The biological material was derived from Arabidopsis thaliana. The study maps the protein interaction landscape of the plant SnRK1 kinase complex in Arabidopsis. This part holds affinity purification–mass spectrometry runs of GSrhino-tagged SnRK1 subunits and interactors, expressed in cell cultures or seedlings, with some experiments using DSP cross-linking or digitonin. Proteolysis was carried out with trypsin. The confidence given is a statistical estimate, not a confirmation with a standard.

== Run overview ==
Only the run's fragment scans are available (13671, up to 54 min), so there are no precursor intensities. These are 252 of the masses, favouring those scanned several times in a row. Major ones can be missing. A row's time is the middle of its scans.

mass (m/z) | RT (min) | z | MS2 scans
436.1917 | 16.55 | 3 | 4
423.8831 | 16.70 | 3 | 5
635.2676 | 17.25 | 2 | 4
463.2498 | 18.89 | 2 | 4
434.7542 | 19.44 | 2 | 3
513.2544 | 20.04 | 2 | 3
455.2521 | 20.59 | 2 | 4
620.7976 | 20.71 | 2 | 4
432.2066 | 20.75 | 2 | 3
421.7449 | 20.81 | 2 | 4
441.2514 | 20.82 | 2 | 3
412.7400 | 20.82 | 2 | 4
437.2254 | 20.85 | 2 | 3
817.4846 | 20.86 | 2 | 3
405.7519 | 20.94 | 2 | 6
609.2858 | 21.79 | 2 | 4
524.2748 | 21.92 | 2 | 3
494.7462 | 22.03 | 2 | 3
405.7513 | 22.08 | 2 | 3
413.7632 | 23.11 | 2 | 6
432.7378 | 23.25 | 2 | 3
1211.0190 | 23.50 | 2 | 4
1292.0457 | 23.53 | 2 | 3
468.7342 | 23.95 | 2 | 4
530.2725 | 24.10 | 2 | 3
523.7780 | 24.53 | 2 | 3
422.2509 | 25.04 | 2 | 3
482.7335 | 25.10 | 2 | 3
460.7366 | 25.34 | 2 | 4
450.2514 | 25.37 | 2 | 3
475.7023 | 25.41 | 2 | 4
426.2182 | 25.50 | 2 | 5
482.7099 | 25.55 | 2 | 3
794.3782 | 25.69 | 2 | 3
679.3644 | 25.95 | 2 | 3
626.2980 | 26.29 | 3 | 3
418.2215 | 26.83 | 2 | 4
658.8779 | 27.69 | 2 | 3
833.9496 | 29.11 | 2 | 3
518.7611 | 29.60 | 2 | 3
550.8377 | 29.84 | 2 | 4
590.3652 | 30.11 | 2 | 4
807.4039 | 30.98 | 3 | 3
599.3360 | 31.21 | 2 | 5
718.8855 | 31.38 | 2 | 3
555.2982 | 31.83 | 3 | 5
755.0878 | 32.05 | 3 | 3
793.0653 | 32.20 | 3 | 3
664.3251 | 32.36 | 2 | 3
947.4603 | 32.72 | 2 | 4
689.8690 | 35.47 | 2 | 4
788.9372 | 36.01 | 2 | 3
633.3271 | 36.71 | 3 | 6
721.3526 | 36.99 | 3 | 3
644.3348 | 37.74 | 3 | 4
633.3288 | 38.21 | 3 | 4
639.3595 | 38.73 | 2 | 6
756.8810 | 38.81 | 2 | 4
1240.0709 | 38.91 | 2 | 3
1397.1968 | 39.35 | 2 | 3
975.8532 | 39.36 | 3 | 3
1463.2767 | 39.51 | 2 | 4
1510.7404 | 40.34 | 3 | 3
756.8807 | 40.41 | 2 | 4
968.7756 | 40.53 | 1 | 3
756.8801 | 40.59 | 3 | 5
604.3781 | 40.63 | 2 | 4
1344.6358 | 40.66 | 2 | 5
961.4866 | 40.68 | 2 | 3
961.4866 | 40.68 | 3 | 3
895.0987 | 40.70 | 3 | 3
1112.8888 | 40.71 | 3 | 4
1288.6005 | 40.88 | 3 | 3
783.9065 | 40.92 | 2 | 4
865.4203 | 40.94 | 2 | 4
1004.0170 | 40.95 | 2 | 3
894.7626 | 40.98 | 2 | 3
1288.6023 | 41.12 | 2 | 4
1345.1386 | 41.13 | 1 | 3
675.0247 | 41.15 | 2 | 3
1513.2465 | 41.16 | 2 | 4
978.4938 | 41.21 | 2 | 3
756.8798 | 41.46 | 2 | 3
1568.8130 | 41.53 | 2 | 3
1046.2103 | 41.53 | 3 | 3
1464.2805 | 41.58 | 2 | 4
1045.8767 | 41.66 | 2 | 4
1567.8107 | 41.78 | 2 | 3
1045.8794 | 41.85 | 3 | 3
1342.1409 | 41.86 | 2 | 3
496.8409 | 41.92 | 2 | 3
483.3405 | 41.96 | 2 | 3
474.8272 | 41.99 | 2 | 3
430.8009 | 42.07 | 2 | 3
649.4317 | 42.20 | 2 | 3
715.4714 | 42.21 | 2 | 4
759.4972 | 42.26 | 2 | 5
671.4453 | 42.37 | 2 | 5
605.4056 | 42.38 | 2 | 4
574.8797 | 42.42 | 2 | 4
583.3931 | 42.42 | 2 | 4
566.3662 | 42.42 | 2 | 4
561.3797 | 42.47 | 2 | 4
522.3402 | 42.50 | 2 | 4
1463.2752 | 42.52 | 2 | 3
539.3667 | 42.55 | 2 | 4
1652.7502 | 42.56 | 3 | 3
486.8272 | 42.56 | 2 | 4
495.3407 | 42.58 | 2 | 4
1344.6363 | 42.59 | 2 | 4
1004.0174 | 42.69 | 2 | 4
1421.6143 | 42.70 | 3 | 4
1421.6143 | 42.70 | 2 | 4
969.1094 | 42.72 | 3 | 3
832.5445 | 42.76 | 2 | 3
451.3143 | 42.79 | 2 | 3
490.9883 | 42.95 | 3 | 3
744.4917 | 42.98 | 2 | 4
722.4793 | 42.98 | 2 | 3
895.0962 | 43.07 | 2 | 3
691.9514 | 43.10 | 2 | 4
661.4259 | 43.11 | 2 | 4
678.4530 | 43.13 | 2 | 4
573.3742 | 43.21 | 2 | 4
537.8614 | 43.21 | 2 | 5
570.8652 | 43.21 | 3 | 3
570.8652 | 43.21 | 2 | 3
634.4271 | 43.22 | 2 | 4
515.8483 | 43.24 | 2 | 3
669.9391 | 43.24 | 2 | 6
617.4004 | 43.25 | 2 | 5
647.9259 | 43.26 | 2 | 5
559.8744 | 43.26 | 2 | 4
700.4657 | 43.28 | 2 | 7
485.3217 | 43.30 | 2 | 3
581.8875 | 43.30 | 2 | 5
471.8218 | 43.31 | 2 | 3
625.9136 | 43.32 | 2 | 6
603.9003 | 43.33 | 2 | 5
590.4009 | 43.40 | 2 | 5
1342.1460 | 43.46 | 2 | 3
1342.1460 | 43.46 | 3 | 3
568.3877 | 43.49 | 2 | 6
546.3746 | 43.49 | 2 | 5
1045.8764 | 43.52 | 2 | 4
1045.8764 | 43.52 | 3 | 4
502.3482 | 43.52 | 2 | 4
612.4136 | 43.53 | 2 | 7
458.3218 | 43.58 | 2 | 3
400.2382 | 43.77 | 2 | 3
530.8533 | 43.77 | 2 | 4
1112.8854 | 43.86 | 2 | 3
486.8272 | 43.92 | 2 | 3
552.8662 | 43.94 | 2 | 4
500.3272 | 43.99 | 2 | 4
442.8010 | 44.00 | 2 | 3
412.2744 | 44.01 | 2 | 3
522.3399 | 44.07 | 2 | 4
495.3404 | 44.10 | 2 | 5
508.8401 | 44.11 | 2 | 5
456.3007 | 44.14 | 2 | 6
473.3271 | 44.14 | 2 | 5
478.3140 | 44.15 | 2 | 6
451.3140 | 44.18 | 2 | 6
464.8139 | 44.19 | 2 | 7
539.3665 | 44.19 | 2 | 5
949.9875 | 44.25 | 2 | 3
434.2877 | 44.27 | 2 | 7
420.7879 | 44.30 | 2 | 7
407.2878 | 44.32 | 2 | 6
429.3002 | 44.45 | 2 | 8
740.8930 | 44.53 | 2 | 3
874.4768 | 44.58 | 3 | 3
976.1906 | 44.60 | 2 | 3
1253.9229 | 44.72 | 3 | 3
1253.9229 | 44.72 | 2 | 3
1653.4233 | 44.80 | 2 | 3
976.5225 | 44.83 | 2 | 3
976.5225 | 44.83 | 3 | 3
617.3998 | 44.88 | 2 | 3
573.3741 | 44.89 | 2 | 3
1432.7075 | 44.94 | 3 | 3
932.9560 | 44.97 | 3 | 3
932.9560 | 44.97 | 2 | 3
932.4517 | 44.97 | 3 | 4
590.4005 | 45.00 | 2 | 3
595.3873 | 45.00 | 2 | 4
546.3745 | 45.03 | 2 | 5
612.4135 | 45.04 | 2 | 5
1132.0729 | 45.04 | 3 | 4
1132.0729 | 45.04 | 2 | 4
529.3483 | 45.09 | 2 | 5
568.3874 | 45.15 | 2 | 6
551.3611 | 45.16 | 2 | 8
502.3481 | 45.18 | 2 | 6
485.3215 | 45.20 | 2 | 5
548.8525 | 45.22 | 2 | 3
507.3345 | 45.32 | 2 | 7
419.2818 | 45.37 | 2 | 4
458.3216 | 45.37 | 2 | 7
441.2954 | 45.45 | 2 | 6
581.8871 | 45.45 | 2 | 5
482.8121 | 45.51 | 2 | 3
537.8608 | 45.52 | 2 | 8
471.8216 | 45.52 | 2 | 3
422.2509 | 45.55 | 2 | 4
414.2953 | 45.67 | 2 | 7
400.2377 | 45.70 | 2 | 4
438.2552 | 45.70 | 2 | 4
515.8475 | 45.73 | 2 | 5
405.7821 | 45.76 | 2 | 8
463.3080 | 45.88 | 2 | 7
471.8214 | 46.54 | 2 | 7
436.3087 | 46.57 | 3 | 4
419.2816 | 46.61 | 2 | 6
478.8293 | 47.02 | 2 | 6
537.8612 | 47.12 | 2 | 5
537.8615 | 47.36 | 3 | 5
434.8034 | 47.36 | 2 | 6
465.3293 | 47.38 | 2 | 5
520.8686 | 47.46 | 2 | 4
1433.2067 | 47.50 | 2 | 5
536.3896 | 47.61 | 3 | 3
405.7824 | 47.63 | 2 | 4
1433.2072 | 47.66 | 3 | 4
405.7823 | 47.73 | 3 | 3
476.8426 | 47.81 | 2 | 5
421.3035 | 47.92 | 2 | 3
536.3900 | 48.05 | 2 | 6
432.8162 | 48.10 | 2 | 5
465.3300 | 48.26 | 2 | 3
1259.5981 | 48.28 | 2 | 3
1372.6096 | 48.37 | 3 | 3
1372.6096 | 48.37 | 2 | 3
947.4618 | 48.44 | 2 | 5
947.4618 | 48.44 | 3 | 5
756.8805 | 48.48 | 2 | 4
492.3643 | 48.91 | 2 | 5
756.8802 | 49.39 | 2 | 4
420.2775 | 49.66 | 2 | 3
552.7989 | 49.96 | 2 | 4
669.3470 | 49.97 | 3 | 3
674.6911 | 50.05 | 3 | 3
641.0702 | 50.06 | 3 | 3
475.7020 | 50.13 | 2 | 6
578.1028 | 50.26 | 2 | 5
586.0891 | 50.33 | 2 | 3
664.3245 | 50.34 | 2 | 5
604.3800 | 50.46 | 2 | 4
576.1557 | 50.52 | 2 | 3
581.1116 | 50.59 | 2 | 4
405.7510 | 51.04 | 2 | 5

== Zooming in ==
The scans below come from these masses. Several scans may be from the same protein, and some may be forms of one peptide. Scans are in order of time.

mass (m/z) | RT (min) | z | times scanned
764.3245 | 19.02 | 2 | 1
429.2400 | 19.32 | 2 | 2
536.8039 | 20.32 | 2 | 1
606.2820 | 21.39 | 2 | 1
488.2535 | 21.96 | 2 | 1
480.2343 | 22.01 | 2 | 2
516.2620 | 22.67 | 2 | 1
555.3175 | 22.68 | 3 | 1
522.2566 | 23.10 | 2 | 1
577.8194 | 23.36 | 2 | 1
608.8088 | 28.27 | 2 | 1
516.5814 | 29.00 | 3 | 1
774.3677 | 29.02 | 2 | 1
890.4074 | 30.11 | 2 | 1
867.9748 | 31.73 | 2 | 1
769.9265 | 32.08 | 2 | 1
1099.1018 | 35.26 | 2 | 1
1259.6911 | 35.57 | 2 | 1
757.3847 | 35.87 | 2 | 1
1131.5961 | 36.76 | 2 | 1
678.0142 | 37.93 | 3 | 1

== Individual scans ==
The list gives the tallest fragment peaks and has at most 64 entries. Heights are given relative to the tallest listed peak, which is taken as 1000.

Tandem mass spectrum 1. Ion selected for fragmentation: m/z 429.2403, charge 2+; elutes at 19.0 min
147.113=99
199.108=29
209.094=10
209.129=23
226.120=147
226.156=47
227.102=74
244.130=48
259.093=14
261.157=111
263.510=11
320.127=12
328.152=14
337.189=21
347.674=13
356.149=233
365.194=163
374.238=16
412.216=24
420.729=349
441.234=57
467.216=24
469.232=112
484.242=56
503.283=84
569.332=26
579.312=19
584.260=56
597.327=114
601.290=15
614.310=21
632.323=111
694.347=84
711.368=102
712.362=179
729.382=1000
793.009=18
Fragment matches: 147.113: y1 | 261.157: y2 | 374.238: y3 | 503.283: y4 | 632.323: y5 | 729.382: y6 | 365.194: y6^2 | 226.156: b2 | 484.242: b4 | 597.327: b5 | 711.368: b6 | 244.130: y2-NH3 | 614.310: y5-H2O | 712.362: y6-NH3 | 209.129: b2-NH3 | 337.189: b3-H2O | 467.216: b4-NH3 | 579.312: b5-H2O | 694.347: b6-NH3 | 347.674: b6-NH3^2 | 569.332: a5 | 420.729: parent-NH3^2 | 199.108: internal-PE-CO | 209.094: internal-PE-H2O | 227.102: internal-PE | 259.093: internal-EE | 356.149: internal-PEE | 469.232: internal-PEEI
Rank 1: KPEEINK, probability 99%
From: Heat shock protein 90-3 (HSP90-3, P51818) (or a close relative)

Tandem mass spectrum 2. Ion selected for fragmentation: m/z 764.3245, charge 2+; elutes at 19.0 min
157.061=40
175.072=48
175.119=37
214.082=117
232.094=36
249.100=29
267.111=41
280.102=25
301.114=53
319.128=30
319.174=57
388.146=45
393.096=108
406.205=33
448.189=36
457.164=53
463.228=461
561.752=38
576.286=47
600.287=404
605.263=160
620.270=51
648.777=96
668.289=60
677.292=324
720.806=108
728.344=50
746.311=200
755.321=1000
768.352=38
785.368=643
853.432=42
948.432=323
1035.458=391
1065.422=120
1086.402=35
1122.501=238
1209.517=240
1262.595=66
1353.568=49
Fragment matches: 175.119: y1 | 319.174: y3 | 406.205: y4 | 463.228: y5 | 600.287: y6 | 728.344: y7 | 785.368: y8 | 948.432: y9 | 1035.458: y10 | 1122.501: y11 | 561.752: y11^2 | 1209.517: y12 | 605.263: y12^2 | 648.777: y13^2 | 1353.568: y14 | 677.292: y14^2 | 720.806: y15^2 | 175.072: b2 | 232.094: b3 | 319.128: b4 | 1065.422: b11 | 768.352: y8-NH3 | 668.289: y14-H2O^2 | 157.061: b2-H2O | 214.082: b3-H2O | 301.114: b4-H2O | 388.146: b5-H2O | 755.321: parent-H2O^2
Rank 1: SSGSSSSYGQHGSGSR, probability 99%
From: Hornerin (HRNR, Q86YZ3, Homo sapiens), a common contaminant

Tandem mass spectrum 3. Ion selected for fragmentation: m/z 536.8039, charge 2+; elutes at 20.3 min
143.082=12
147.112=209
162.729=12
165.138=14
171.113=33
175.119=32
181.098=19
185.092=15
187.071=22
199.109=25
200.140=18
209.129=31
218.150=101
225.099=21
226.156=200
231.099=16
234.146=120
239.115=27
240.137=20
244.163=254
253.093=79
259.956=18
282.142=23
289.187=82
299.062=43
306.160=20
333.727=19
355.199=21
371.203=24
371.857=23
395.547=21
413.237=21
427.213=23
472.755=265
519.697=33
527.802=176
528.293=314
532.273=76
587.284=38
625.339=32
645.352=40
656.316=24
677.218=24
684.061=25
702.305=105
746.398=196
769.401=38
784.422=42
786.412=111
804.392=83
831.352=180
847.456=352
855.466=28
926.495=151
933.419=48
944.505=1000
Fragment matches: 147.112: y1 | 218.150: y2 | 289.187: y3 | 532.273: y5 | 645.352: y6 | 847.456: y8 | 944.505: y9 | 472.755: y9^2 | 226.156: b2 | 784.422: b7 | 855.466: b8 | 926.495: b9 | 200.140: y2-H2O | 209.129: b2-NH3 | 527.802: parent-H2O^2 | 528.293: parent-NH3^2 | 143.082: internal-AA | 171.113: internal-PT-CO | 181.098: internal-PT-H2O | 199.109: internal-PT | 413.237: internal-PTTL
Rank 1: KPTTLNEAAK, probability 99%
From: hypothetical protein (At2g22270, A0A178VSH9)

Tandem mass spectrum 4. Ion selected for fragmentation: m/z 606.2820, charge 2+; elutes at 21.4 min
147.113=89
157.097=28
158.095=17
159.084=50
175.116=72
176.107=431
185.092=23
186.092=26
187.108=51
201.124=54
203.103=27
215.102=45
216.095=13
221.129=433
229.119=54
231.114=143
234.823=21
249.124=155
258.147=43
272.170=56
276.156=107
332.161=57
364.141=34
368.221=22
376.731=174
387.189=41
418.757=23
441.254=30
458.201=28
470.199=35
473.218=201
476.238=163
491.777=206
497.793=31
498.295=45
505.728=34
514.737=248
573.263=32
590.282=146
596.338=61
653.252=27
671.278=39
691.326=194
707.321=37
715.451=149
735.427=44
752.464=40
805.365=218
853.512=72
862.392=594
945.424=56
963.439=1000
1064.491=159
Fragment matches: 147.113: y1 | 276.156: y2 | 476.238: y4 | 590.282: y5 | 691.326: y6 | 805.365: y7 | 862.392: y8 | 963.439: y9 | 1064.491: y10 | 249.124: b2 | 258.147: y2-H2O | 387.189: y3-H2O | 945.424: y9-H2O | 473.218: y9-H2O^2 | 231.114: b2-H2O | 332.161: b3-H2O | 221.129: a2 | 185.092: internal-TT-H2O | 203.103: internal-TT
Rank 1: FTTGNTNAEEK, probability 99%
From: a variant or close relative of Small acidic protein-like domain-containing protein (C24_LOCUS15931, A0A5S9XLF1)

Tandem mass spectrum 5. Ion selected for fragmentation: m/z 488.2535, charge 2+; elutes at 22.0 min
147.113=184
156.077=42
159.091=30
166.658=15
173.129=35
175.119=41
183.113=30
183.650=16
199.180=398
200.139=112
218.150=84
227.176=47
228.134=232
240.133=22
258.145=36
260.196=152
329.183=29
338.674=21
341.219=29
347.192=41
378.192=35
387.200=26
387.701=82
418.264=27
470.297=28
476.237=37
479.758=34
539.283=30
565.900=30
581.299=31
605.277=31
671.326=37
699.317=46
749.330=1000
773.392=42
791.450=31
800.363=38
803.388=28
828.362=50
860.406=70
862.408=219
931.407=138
Fragment matches: 147.113: y1 | 218.150: y2 | 347.192: y3 | 476.237: y4 | 605.277: y5 | 749.330: y7 | 862.408: y8 | 227.176: b2 | 200.139: y2-H2O | 329.183: y3-H2O | 199.180: a2 | 240.133: internal-IGS-H2O | 258.145: internal-IGS
Rank 1: IIGSEEEAK, probability 50%; ILGSEEEAK, probability 50%
These differ only by I and L, which have the same mass.
From: Multiple organellar RNA editing factor 5, chloroplastic/mitochondrial (MORF5, Q9C7Y2)

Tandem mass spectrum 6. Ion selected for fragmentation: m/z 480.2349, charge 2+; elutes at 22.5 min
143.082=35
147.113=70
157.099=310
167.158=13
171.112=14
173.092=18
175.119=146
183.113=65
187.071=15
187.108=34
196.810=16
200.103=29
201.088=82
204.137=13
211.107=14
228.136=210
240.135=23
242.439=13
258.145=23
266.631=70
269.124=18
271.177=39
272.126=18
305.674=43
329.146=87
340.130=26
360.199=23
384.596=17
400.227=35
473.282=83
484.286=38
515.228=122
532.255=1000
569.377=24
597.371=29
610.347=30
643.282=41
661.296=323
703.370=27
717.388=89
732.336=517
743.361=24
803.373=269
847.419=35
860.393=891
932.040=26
Fragment matches: 175.119: y1 | 532.255: y4 | 266.631: y4^2 | 661.296: y5 | 732.336: y6 | 803.373: y7 | 860.393: y8 | 157.099: b2 | 228.136: b3 | 515.228: y4-NH3 | 643.282: y5-H2O | 143.082: internal-AA | 173.092: internal-AE-CO | 200.103: internal-GAA | 201.088: internal-AE | 272.126: internal-AAE | 329.146: internal-GAAE
Rank 1: VGAAEPMER, probability 99%
From: Uncharacterized protein (AXX17_At3g44550, A0A178V8C7)

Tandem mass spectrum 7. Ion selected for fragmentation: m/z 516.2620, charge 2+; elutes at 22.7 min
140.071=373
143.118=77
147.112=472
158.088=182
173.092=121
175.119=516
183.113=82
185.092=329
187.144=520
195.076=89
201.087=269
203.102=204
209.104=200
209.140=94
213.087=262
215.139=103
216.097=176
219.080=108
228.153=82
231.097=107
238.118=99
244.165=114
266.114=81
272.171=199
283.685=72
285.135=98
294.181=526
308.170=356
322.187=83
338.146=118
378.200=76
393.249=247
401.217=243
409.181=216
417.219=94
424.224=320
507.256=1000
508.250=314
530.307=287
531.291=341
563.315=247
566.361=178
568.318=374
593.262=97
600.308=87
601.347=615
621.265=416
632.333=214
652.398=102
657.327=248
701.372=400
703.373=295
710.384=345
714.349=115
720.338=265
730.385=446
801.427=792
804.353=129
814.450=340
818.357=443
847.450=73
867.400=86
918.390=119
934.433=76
Fragment matches: 147.112: y1 | 294.181: y2 | 393.249: y3 | 530.307: y4 | 601.347: y5 | 730.385: y6 | 801.427: y7 | 401.217: y7^2 | 231.097: b2 | 213.087: b2-H2O | 621.265: b6-H2O | 720.338: b7-H2O | 867.400: b8-H2O | 203.102: a2 | 507.256: parent-H2O^2 | 308.170: internal-AHV | 338.146: internal-EAH | 409.181: internal-AEAH
Rank 1: ETAEAHVFK, probability 99%
From: 17.8 kDa class I heat shock protein (HSP17.8, Q9LNW0) (or a close relative)

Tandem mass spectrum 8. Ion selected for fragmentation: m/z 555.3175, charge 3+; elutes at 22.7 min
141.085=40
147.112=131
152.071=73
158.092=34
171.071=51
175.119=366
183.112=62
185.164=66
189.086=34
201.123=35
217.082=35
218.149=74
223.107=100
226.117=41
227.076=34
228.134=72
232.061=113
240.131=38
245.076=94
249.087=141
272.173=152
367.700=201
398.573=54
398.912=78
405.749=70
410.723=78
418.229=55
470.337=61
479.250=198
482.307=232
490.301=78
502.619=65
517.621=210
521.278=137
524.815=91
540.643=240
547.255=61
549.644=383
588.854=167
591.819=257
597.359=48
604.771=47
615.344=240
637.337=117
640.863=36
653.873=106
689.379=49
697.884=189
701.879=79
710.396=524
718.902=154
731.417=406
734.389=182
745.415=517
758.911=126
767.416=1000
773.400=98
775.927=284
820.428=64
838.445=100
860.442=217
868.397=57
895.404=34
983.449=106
Fragment matches: 175.119: y1 | 482.307: y4 | 405.749: y7^2 | 597.359: y10^2 | 718.902: y12^2 | 775.927: y13^2 | 517.621: y13^3 | 228.134: b2 | 591.819: b10^2 | 745.415: b13^2 | 158.092: y1-NH3 | 524.815: y9-NH3^2 | 588.854: y10-NH3^2 | 710.396: y12-NH3^2 | 767.416: y13-NH3^2 | 549.644: parent-NH3^3
Rank 1: INNEQVRTARPPLR, probability 80%

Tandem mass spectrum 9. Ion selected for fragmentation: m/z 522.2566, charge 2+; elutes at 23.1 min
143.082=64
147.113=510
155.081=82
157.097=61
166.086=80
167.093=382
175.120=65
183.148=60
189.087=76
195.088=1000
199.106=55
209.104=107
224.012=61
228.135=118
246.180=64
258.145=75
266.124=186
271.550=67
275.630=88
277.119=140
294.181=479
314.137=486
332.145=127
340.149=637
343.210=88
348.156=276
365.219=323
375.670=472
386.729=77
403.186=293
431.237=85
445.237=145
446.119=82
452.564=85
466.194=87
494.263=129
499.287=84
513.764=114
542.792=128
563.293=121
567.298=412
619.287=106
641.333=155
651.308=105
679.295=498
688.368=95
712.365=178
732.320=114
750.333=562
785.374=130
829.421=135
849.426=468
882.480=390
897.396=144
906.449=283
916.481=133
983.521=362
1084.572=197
Fragment matches: 147.113: y1 | 294.181: y2 | 365.219: y3 | 494.263: y4 | 641.333: y5 | 712.365: y6 | 849.426: y7 | 906.449: y8 | 195.088: b2 | 332.145: b3 | 403.186: b4 | 275.630: b5^2 | 679.295: b6 | 340.149: b6^2 | 750.333: b7 | 375.670: b7^2 | 897.396: b8 | 314.137: b3-H2O | 732.320: b7-H2O | 167.093: a2 | 209.104: internal-HA | 266.124: internal-GHA | 277.119: internal-FE | 348.156: internal-AFE
Rank 1: HGHAFEAFK, probability 99%
From: Eukaryotic translation initiation factor 2 subunit alpha homolog (At2g40290, Q9SIZ2) (or a close relative)
Likely co-fragmented peptide: VQGPTTTTTISHAPR/3 at m/z 522.95, with 175.120: y1 | 228.135: b2 | 343.210: y3 | 567.298: y5 | 882.480: y8 | 983.521: y9 | 1084.572: y10

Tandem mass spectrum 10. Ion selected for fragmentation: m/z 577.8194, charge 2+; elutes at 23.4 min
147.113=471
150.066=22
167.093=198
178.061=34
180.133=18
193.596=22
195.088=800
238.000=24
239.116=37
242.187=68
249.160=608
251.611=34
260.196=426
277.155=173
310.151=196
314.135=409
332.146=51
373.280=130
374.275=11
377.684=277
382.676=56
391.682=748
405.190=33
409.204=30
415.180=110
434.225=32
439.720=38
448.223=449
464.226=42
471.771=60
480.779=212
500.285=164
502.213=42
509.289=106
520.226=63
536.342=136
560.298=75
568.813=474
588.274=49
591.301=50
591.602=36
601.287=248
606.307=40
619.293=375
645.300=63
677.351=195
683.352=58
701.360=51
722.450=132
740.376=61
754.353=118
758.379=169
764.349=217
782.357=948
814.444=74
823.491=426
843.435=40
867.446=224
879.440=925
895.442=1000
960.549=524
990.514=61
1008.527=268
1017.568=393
Fragment matches: none
Rank 1: unknown

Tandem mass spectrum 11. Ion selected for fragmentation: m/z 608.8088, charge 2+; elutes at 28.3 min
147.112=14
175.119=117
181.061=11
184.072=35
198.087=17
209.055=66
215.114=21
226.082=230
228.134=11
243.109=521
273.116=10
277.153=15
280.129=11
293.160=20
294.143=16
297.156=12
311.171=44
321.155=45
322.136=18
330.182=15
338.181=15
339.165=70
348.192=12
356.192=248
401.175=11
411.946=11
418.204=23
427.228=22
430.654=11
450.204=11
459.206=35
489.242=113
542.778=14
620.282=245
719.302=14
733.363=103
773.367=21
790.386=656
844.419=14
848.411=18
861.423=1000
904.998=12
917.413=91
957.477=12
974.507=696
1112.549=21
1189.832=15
Fragment matches: 175.119: y1 | 418.204: y3 | 489.242: y4 | 620.282: y5 | 733.363: y6 | 790.386: y7 | 861.423: y8 | 974.507: y9 | 243.109: b2 | 356.192: b3 | 427.228: b4 | 273.116: y2-NH3 | 401.175: y3-NH3 | 773.367: y7-NH3 | 957.477: y9-NH3 | 542.778: y10-H2O^2 | 226.082: b2-NH3 | 338.181: b3-H2O | 339.165: b3-NH3 | 215.114: a2
Rank 1: NQLAGLMAQDR, probability 99%
From: ESP1 (AXX17_At1g68120, A0A178W8Y4)

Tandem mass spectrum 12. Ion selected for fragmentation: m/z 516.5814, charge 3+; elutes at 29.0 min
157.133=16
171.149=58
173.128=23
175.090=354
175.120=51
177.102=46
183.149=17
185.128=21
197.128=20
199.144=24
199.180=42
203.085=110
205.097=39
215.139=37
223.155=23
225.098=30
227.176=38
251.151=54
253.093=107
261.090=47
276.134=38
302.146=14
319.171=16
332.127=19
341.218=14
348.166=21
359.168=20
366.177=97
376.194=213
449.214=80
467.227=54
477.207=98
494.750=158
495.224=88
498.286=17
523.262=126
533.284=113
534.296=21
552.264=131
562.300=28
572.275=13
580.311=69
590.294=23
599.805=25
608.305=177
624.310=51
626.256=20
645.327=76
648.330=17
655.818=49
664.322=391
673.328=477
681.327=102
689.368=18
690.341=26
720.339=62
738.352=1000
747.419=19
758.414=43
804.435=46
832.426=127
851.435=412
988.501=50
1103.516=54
Fragment matches: 175.120: y1 | 319.171: y3 | 376.194: y4 | 523.262: y5 | 624.310: y6 | 681.327: y7 | 738.352: y8 | 851.435: y9 | 988.501: y10 | 494.750: y10^2 | 1103.516: y11 | 552.264: y11^2 | 673.328: y13^2 | 203.085: b2 | 332.127: b3 | 302.146: y3-NH3 | 359.168: y4-NH3 | 720.339: y8-H2O | 599.805: y12-H2O^2 | 664.322: y13-H2O^2 | 175.090: a2 | 177.102: internal-FG-CO | 205.097: internal-FG | 223.155: internal-HL-CO | 225.098: internal-DH-CO | 251.151: internal-HL | 253.093: internal-DH | 261.090: internal-ME | 366.177: internal-LDH
Rank 1: AMELDHLGGTFGGSR, probability 99%
From: Pre-mRNA-splicing factor 38 (PRP38, Q8LB54)

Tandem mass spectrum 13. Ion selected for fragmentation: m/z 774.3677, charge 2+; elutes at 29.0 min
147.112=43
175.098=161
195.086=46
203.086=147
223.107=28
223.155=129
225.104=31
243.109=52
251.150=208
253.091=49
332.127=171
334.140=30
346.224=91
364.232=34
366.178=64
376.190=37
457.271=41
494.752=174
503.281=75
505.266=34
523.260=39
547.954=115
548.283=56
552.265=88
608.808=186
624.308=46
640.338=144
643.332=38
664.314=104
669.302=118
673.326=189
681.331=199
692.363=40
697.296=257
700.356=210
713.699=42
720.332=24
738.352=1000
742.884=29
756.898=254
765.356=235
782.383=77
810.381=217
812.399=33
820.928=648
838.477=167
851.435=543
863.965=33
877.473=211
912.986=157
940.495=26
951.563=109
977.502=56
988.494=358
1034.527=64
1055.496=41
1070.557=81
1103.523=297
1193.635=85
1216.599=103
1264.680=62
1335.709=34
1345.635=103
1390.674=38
Same neutral mass as scan 12, at another charge and at about the same time. The peaks in common include scan 12's y7, y8, y9, y10, y10^2, y11, y11^2 and y13^2.
Fragment matches: 376.190: y4 | 523.260: y5 | 624.308: y6 | 681.331: y7 | 738.352: y8 | 851.435: y9 | 988.494: y10 | 494.752: y10^2 | 1103.523: y11 | 552.265: y11^2 | 1216.599: y12 | 608.808: y12^2 | 1345.635: y13 | 673.326: y13^2 | 203.086: b2 | 332.127: b3 | 697.296: b6 | 810.381: b7 | 720.332: y8-H2O | 669.302: a6 | 782.383: a7 | 765.356: parent-H2O^2 | 223.155: internal-HL-CO | 251.150: internal-HL | 253.091: internal-DH | 366.178: internal-LDH
Rank 1: AMELDHLGGTFGGSR, probability 99%
From: Pre-mRNA-splicing factor 38 (PRP38, Q8LB54)

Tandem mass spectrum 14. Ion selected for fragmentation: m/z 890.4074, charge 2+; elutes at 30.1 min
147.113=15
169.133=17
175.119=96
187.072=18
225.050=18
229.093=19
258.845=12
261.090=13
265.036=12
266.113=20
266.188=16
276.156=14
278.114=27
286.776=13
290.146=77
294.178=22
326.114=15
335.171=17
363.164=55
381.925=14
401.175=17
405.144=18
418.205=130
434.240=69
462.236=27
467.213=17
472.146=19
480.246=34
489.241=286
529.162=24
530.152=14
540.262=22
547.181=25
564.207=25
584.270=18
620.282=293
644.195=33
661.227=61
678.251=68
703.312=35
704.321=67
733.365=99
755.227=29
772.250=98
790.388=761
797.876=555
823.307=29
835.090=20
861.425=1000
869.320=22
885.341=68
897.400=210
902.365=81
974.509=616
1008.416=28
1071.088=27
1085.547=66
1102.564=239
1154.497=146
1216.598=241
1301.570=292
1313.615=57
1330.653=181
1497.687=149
Compared with scan 11, the neutral mass is about 563.20 Da heavier. The peaks in common include that scan's y1, y3, y4, y5, y6, y7, y8 and y9.
Fragment matches: 175.119: y1 | 290.146: y2 | 418.205: y3 | 489.241: y4 | 620.282: y5 | 733.365: y6 | 790.388: y7 | 861.425: y8 | 974.509: y9 | 1102.564: y10 | 1330.653: y12 | 564.207: b5 | 678.251: b6 | 401.175: y3-NH3 | 1085.547: y10-NH3 | 1313.615: y12-NH3 | 547.181: b5-NH3 | 661.227: b6-NH3 | 902.365: b8-NH3 | 229.093: internal-NN | 278.114: internal-YN
Rank 1: GDYNNNQLAGLMAQDR, probability 99%
From: ESP1 (AXX17_At1g68120, A0A178W8Y4)

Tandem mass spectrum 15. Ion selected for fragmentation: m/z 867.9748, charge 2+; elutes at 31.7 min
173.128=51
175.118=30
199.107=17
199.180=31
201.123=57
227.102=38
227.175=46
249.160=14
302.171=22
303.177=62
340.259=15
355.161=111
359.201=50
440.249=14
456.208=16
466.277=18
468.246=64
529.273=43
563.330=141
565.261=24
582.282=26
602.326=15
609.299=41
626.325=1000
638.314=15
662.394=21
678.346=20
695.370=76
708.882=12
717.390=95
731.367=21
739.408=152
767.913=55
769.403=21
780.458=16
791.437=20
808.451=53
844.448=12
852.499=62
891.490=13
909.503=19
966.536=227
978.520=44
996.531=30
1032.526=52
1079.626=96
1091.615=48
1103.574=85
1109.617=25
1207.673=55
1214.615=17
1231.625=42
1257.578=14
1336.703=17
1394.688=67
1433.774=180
Fragment matches: 175.118: y1 | 303.177: y2 | 529.273: y4 | 626.325: y5 | 739.408: y6 | 852.499: y7 | 966.536: y8 | 1079.626: y9 | 1207.673: y10 | 1433.774: y12 | 717.390: y12^2 | 767.913: y13^2 | 201.123: b2 | 302.171: b3 | 769.403: b7 | 996.531: b9 | 1109.617: b10 | 609.299: y5-NH3 | 708.882: y12-NH3^2 | 638.314: b6-H2O | 978.520: b9-H2O | 1091.615: b10-H2O | 173.128: a2 | 199.107: internal-TP | 199.180: internal-LL-CO | 227.102: internal-PE | 227.175: internal-LL | 355.161: internal-PEQ | 456.208: internal-TPEQ | 468.246: internal-PEQI | 695.370: internal-PEQINL
Rank 1: SLTPEQINLLPPEQR, probability 99%
From: ESP1 (AXX17_At1g68120, A0A178W8Y4)

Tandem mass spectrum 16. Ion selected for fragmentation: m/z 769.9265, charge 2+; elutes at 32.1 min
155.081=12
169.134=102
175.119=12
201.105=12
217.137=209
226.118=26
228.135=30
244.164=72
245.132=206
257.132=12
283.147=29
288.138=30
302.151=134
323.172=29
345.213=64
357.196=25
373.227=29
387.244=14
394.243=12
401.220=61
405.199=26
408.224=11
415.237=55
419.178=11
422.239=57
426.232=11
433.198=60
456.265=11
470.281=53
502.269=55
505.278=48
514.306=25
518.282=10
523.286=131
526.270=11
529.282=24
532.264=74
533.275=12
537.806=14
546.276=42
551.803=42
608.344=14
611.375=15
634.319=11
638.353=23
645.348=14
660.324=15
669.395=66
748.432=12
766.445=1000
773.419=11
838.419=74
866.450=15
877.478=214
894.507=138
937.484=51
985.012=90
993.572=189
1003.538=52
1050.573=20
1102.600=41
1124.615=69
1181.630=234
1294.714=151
Fragment matches: 244.164: y2 | 345.213: y3 | 669.395: y6 | 766.445: y7 | 894.507: y8 | 993.572: y9 | 1124.615: y10 | 1181.630: y11 | 1294.714: y12 | 245.132: b2 | 415.237: b4 | 546.276: b5 | 645.348: b6 | 748.432: y7-H2O | 877.478: y8-NH3 | 217.137: a2 | 387.244: a4 | 518.282: a5 | 226.118: internal-QP | 228.135: internal-VQ | 288.138: internal-GMV | 302.151: internal-MLG | 323.172: internal-QPP | 401.220: internal-LGMV | 422.239: internal-VQPP | 426.232: internal-PQVT | 523.286: internal-PPQVT
Rank 1: IMLGMVQPPQVTPK, probability 99%
From: ESP1 (AXX17_At1g68120, A0A178W8Y4)

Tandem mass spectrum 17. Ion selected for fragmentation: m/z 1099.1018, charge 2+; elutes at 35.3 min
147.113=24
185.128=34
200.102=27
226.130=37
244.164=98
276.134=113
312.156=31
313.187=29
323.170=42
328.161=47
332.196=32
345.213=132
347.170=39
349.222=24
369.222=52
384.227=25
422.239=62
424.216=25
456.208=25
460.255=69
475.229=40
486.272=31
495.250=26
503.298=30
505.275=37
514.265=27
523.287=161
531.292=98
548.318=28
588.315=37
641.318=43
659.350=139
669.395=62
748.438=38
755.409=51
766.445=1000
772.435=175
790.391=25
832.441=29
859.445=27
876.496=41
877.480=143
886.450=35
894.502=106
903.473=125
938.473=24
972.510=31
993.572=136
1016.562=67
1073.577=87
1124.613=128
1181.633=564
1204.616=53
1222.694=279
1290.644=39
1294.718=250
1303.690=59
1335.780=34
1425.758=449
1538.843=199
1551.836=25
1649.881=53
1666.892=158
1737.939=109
Against scan 16, the neutral mass is about 658.35 Da heavier. Recurring here: scan 16's y3, y6, y7, y8, y9, y10, y11 and y12. Shifted by that mass: scan 16's b2 to 903.473 (b8 here), b4 to 1073.577 (b10 here), b5 to 1204.616 (b11 here), b6 to 1303.690 (b12 here).
Fragment matches: 147.113: y1 | 244.164: y2 | 345.213: y3 | 669.395: y6 | 766.445: y7 | 894.502: y8 | 993.572: y9 | 1124.613: y10 | 1181.633: y11 | 1294.718: y12 | 1425.758: y13 | 1538.843: y14 | 1666.892: y15 | 1737.939: y16 | 185.128: b2 | 332.196: b3 | 460.255: b4 | 531.292: b5 | 659.350: b6 | 772.435: b7 | 903.473: b8 | 1016.562: b9 | 1073.577: b10 | 1204.616: b11 | 1303.690: b12 | 748.438: y7-H2O | 876.496: y8-H2O | 877.480: y8-NH3 | 1649.881: y15-NH3 | 514.265: b5-NH3 | 755.409: b7-NH3 | 886.450: b8-NH3 | 503.298: a5 | 200.102: internal-QA | 276.134: internal-FQ | 313.187: internal-AQI | 323.170: internal-QPP | 328.161: internal-QAQ | 347.170: internal-FQA | 422.239: internal-VQPP | 475.229: internal-FQAQ | 486.272: internal-QIML | 523.287: internal-PPQVT
Rank 1: ALFQAQIMLGMVQPPQVTPK, probability 99%
From: ESP1 (AXX17_At1g68120, A0A178W8Y4)

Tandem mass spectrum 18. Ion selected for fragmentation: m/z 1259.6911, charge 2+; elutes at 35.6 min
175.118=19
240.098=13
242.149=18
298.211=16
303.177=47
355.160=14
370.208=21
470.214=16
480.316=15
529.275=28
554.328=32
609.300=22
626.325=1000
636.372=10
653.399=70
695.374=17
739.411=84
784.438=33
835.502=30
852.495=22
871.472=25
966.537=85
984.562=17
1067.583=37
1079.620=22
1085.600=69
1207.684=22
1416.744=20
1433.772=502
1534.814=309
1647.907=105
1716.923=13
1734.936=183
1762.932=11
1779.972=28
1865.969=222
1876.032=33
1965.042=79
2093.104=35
Against scan 15, this peptide measures about 783.43 Da heavier. The peaks in common include that scan's y4, y5, y6, y7, y8, y9, y10 and y12. Shifted by that mass: scan 15's b2 to 984.562 (b9 here), b3 to 1085.600 (b10 here), b9 to 1779.972 (b16 here).
Fragment matches: 175.118: y1 | 303.177: y2 | 529.275: y4 | 626.325: y5 | 739.411: y6 | 852.495: y7 | 966.537: y8 | 1079.620: y9 | 1207.684: y10 | 1433.772: y12 | 1534.814: y13 | 1647.907: y14 | 1734.936: y15 | 1865.969: y16 | 1965.042: y17 | 2093.104: y18 | 298.211: b3 | 554.328: b5 | 653.399: b6 | 784.438: b7 | 871.472: b8 | 984.562: b9 | 1085.600: b10 | 1779.972: b16 | 609.300: y5-NH3 | 1416.744: y12-NH3 | 1716.923: y15-H2O | 636.372: b6-NH3 | 1067.583: b10-H2O | 1762.932: b16-NH3 | 1876.032: b17-NH3 | 242.149: internal-LQ | 355.160: internal-PEQ | 370.208: internal-LQQ | 695.374: internal-PEQINL
Rank 1: ALLQQVMSLTPEQINLLPPEQR, probability 99%
From: ESP1 (AXX17_At1g68120, A0A178W8Y4)

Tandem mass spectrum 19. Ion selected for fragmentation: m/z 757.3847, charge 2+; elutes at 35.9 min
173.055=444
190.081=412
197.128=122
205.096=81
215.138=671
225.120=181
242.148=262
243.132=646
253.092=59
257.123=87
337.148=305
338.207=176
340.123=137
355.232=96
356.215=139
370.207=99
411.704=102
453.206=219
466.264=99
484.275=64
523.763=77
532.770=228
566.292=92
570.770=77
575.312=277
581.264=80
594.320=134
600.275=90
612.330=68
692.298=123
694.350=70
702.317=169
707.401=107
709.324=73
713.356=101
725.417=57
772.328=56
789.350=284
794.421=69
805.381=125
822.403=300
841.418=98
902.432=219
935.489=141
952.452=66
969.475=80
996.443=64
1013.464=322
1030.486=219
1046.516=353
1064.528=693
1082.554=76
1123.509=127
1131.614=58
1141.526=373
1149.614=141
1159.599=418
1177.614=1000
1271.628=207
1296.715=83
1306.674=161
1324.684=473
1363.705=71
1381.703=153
Fragment matches: 190.081: y2 | 337.148: y3 | 702.317: y6 | 789.350: y7 | 902.432: y8 | 1030.486: y9 | 1271.628: y11 | 243.132: b2 | 356.215: b3 | 484.275: b4 | 612.330: b5 | 725.417: b6 | 1064.528: b9 | 532.770: b9^2 | 1177.614: b10 | 1324.684: b11 | 1381.703: b12 | 173.055: y2-NH3 | 772.328: y7-NH3 | 1013.464: y9-NH3 | 1141.526: y10-NH3 | 570.770: y10-H2O^2 | 225.120: b2-H2O | 338.207: b3-H2O | 466.264: b4-H2O | 594.320: b5-H2O | 707.401: b6-H2O | 1046.516: b9-H2O | 523.763: b9-H2O^2 | 1159.599: b10-H2O | 1306.674: b11-H2O | 1363.705: b12-H2O | 215.138: a2 | 1149.614: a10 | 205.096: internal-FG | 242.148: internal-LQ | 253.092: internal-HD | 257.123: internal-QQ | 340.123: internal-SHD | 355.232: internal-LLQ | 370.207: internal-LQQ | 453.206: internal-LSHD
Rank 1: ELLQQLSHDLFGN, probability 99%
From: No apical meristem-associated C-terminal domain-containing protein (C24_LOCUS7555, A0A5S9WXN7)

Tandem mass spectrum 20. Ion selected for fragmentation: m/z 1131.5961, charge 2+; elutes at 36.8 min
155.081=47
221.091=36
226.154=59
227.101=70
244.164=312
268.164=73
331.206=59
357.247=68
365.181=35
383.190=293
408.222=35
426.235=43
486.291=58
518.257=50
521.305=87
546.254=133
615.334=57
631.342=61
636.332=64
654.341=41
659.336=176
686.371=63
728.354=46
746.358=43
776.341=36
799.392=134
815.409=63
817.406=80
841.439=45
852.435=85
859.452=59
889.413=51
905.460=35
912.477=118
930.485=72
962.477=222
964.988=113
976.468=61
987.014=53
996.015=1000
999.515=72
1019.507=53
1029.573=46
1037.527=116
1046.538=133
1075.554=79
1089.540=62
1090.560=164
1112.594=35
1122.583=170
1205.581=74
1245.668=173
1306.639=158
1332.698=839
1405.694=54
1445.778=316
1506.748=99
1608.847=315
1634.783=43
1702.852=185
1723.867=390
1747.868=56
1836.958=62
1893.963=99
Fragment matches: 244.164: y2 | 357.247: y3 | 486.291: y4 | 615.334: y5 | 686.371: y6 | 815.409: y7 | 962.477: y8 | 1075.554: y9 | 1245.668: y11 | 1332.698: y12 | 1445.778: y13 | 1608.847: y14 | 1723.867: y15 | 1836.958: y16 | 1893.963: y17 | 996.015: y18^2 | 1046.538: y19^2 | 426.235: b5 | 654.341: b7 | 817.406: b8 | 930.485: b9 | 226.154: y2-H2O | 987.014: y18-H2O^2 | 1037.527: y19-H2O^2 | 408.222: b5-H2O | 521.305: b6-H2O | 636.332: b7-H2O | 799.392: b8-H2O | 912.477: b9-H2O | 999.515: b10-H2O | 1112.594: b11-H2O | 1122.583: parent-H2O^2 | 155.081: internal-PG | 268.164: internal-PGL | 383.190: internal-PGLD | 546.254: internal-PGLDY | 659.336: internal-PGLDYI
Rank 1: IGTPGLDYISLGIFEAEELPK, probability 99%
From: hypothetical protein (At4g05400, A0A384LFU6)

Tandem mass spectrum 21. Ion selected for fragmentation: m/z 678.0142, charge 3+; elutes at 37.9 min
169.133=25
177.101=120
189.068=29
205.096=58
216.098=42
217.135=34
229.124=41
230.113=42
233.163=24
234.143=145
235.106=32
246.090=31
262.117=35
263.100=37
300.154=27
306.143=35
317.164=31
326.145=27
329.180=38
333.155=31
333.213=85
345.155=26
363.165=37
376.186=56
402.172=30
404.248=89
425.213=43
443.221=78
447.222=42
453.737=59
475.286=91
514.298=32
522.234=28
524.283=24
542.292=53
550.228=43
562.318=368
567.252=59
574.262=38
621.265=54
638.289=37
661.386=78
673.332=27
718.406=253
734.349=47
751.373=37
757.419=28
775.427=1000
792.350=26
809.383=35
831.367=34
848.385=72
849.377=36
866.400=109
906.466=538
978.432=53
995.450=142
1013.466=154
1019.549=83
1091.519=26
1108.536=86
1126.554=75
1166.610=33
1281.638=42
Fragment matches: 234.143: y2 | 333.213: y3 | 404.248: y4 | 475.286: y5 | 562.318: y6 | 661.386: y7 | 718.406: y8 | 775.427: y9 | 906.466: y10 | 453.737: y10^2 | 1019.549: y11 | 1166.610: y12 | 1281.638: y13 | 205.096: b2 | 306.143: b3 | 567.252: b5 | 638.289: b6 | 751.373: b7 | 866.400: b8 | 1013.466: b9 | 1126.554: b10 | 757.419: y9-H2O | 402.172: b4-H2O | 550.228: b5-NH3 | 621.265: b6-NH3 | 734.349: b7-NH3 | 848.385: b8-H2O | 849.377: b8-NH3 | 995.450: b9-H2O | 1108.536: b10-H2O | 177.101: a2 | 189.068: internal-MG | 216.098: internal-TN | 230.113: internal-SAA | 235.106: internal-DF-CO | 246.090: internal-MGG | 262.117: internal-NF | 263.100: internal-DF | 300.154: internal-ALD | 329.180: internal-VSAA | 333.155: internal-NFA | 345.155: internal-MGGV | 363.165: internal-FTN | 376.186: internal-LDF | 447.222: internal-FALD
Rank 1: GFTNFALDFLMGGVSAAVSK, probability 99%
From: ADP,ATP carrier protein 1, mitochondrial (AAC1, P31167)

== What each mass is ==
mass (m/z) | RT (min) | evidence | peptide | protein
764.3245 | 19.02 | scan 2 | SSGSSSSYGQHGSGSR | HRNR of Homo sapiens, a contaminant
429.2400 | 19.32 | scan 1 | KPEEINK | HSP90-3 (or a close relative)
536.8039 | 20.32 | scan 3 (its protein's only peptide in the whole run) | KPTTLNEAAK | hypothetical protein (A0A178VSH9) (rests on one peptide)
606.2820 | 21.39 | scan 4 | FTTGNTNAEEK | a variant or close relative of Small acidic protein-like domain-containing protein (A0A5S9XLF1)
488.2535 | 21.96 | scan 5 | IIGSEEEAK (I or L uncertain) | MORF5
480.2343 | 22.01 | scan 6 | VGAAEPMER | Uncharacterized protein (A0A178V8C7)
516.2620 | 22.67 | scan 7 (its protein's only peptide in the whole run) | ETAEAHVFK | HSP17.8 (or a close relative) (rests on one peptide)
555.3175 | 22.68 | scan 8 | INNEQVRTARPPLR (uncertain) | -
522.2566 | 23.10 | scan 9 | HGHAFEAFK | At2g40290 (or a close relative)
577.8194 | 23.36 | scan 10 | unassigned | -
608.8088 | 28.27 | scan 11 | NQLAGLMAQDR | ESP1 (A0A178W8Y4)
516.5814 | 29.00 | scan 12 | AMELDHLGGTFGGSR | PRP38
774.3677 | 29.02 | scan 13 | AMELDHLGGTFGGSR | PRP38
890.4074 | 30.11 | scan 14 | GDYNNNQLAGLMAQDR | ESP1 (A0A178W8Y4)
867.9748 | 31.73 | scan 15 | SLTPEQINLLPPEQR | ESP1 (A0A178W8Y4)
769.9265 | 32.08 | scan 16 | IMLGMVQPPQVTPK | ESP1 (A0A178W8Y4)
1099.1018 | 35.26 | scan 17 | ALFQAQIMLGMVQPPQVTPK | ESP1 (A0A178W8Y4)
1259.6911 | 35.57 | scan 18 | ALLQQVMSLTPEQINLLPPEQR | ESP1 (A0A178W8Y4)
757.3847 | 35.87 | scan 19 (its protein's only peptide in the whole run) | ELLQQLSHDLFGN | No apical meristem-associated C-terminal domain-containing protein (A0A5S9WXN7) (rests on one peptide)
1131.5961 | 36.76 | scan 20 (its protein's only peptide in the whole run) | IGTPGLDYISLGIFEAEELPK | hypothetical protein (A0A384LFU6) (rests on one peptide)
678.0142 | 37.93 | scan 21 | GFTNFALDFLMGGVSAAVSK | AAC1

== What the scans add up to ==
- Scans 11, 14, 15, 16, 17 and 18: 6 peptides of ESP1 (AXX17_At1g68120, A0A178W8Y4). These scans cover residues 55-74, 291-306 and 355-376 of its 388 residues.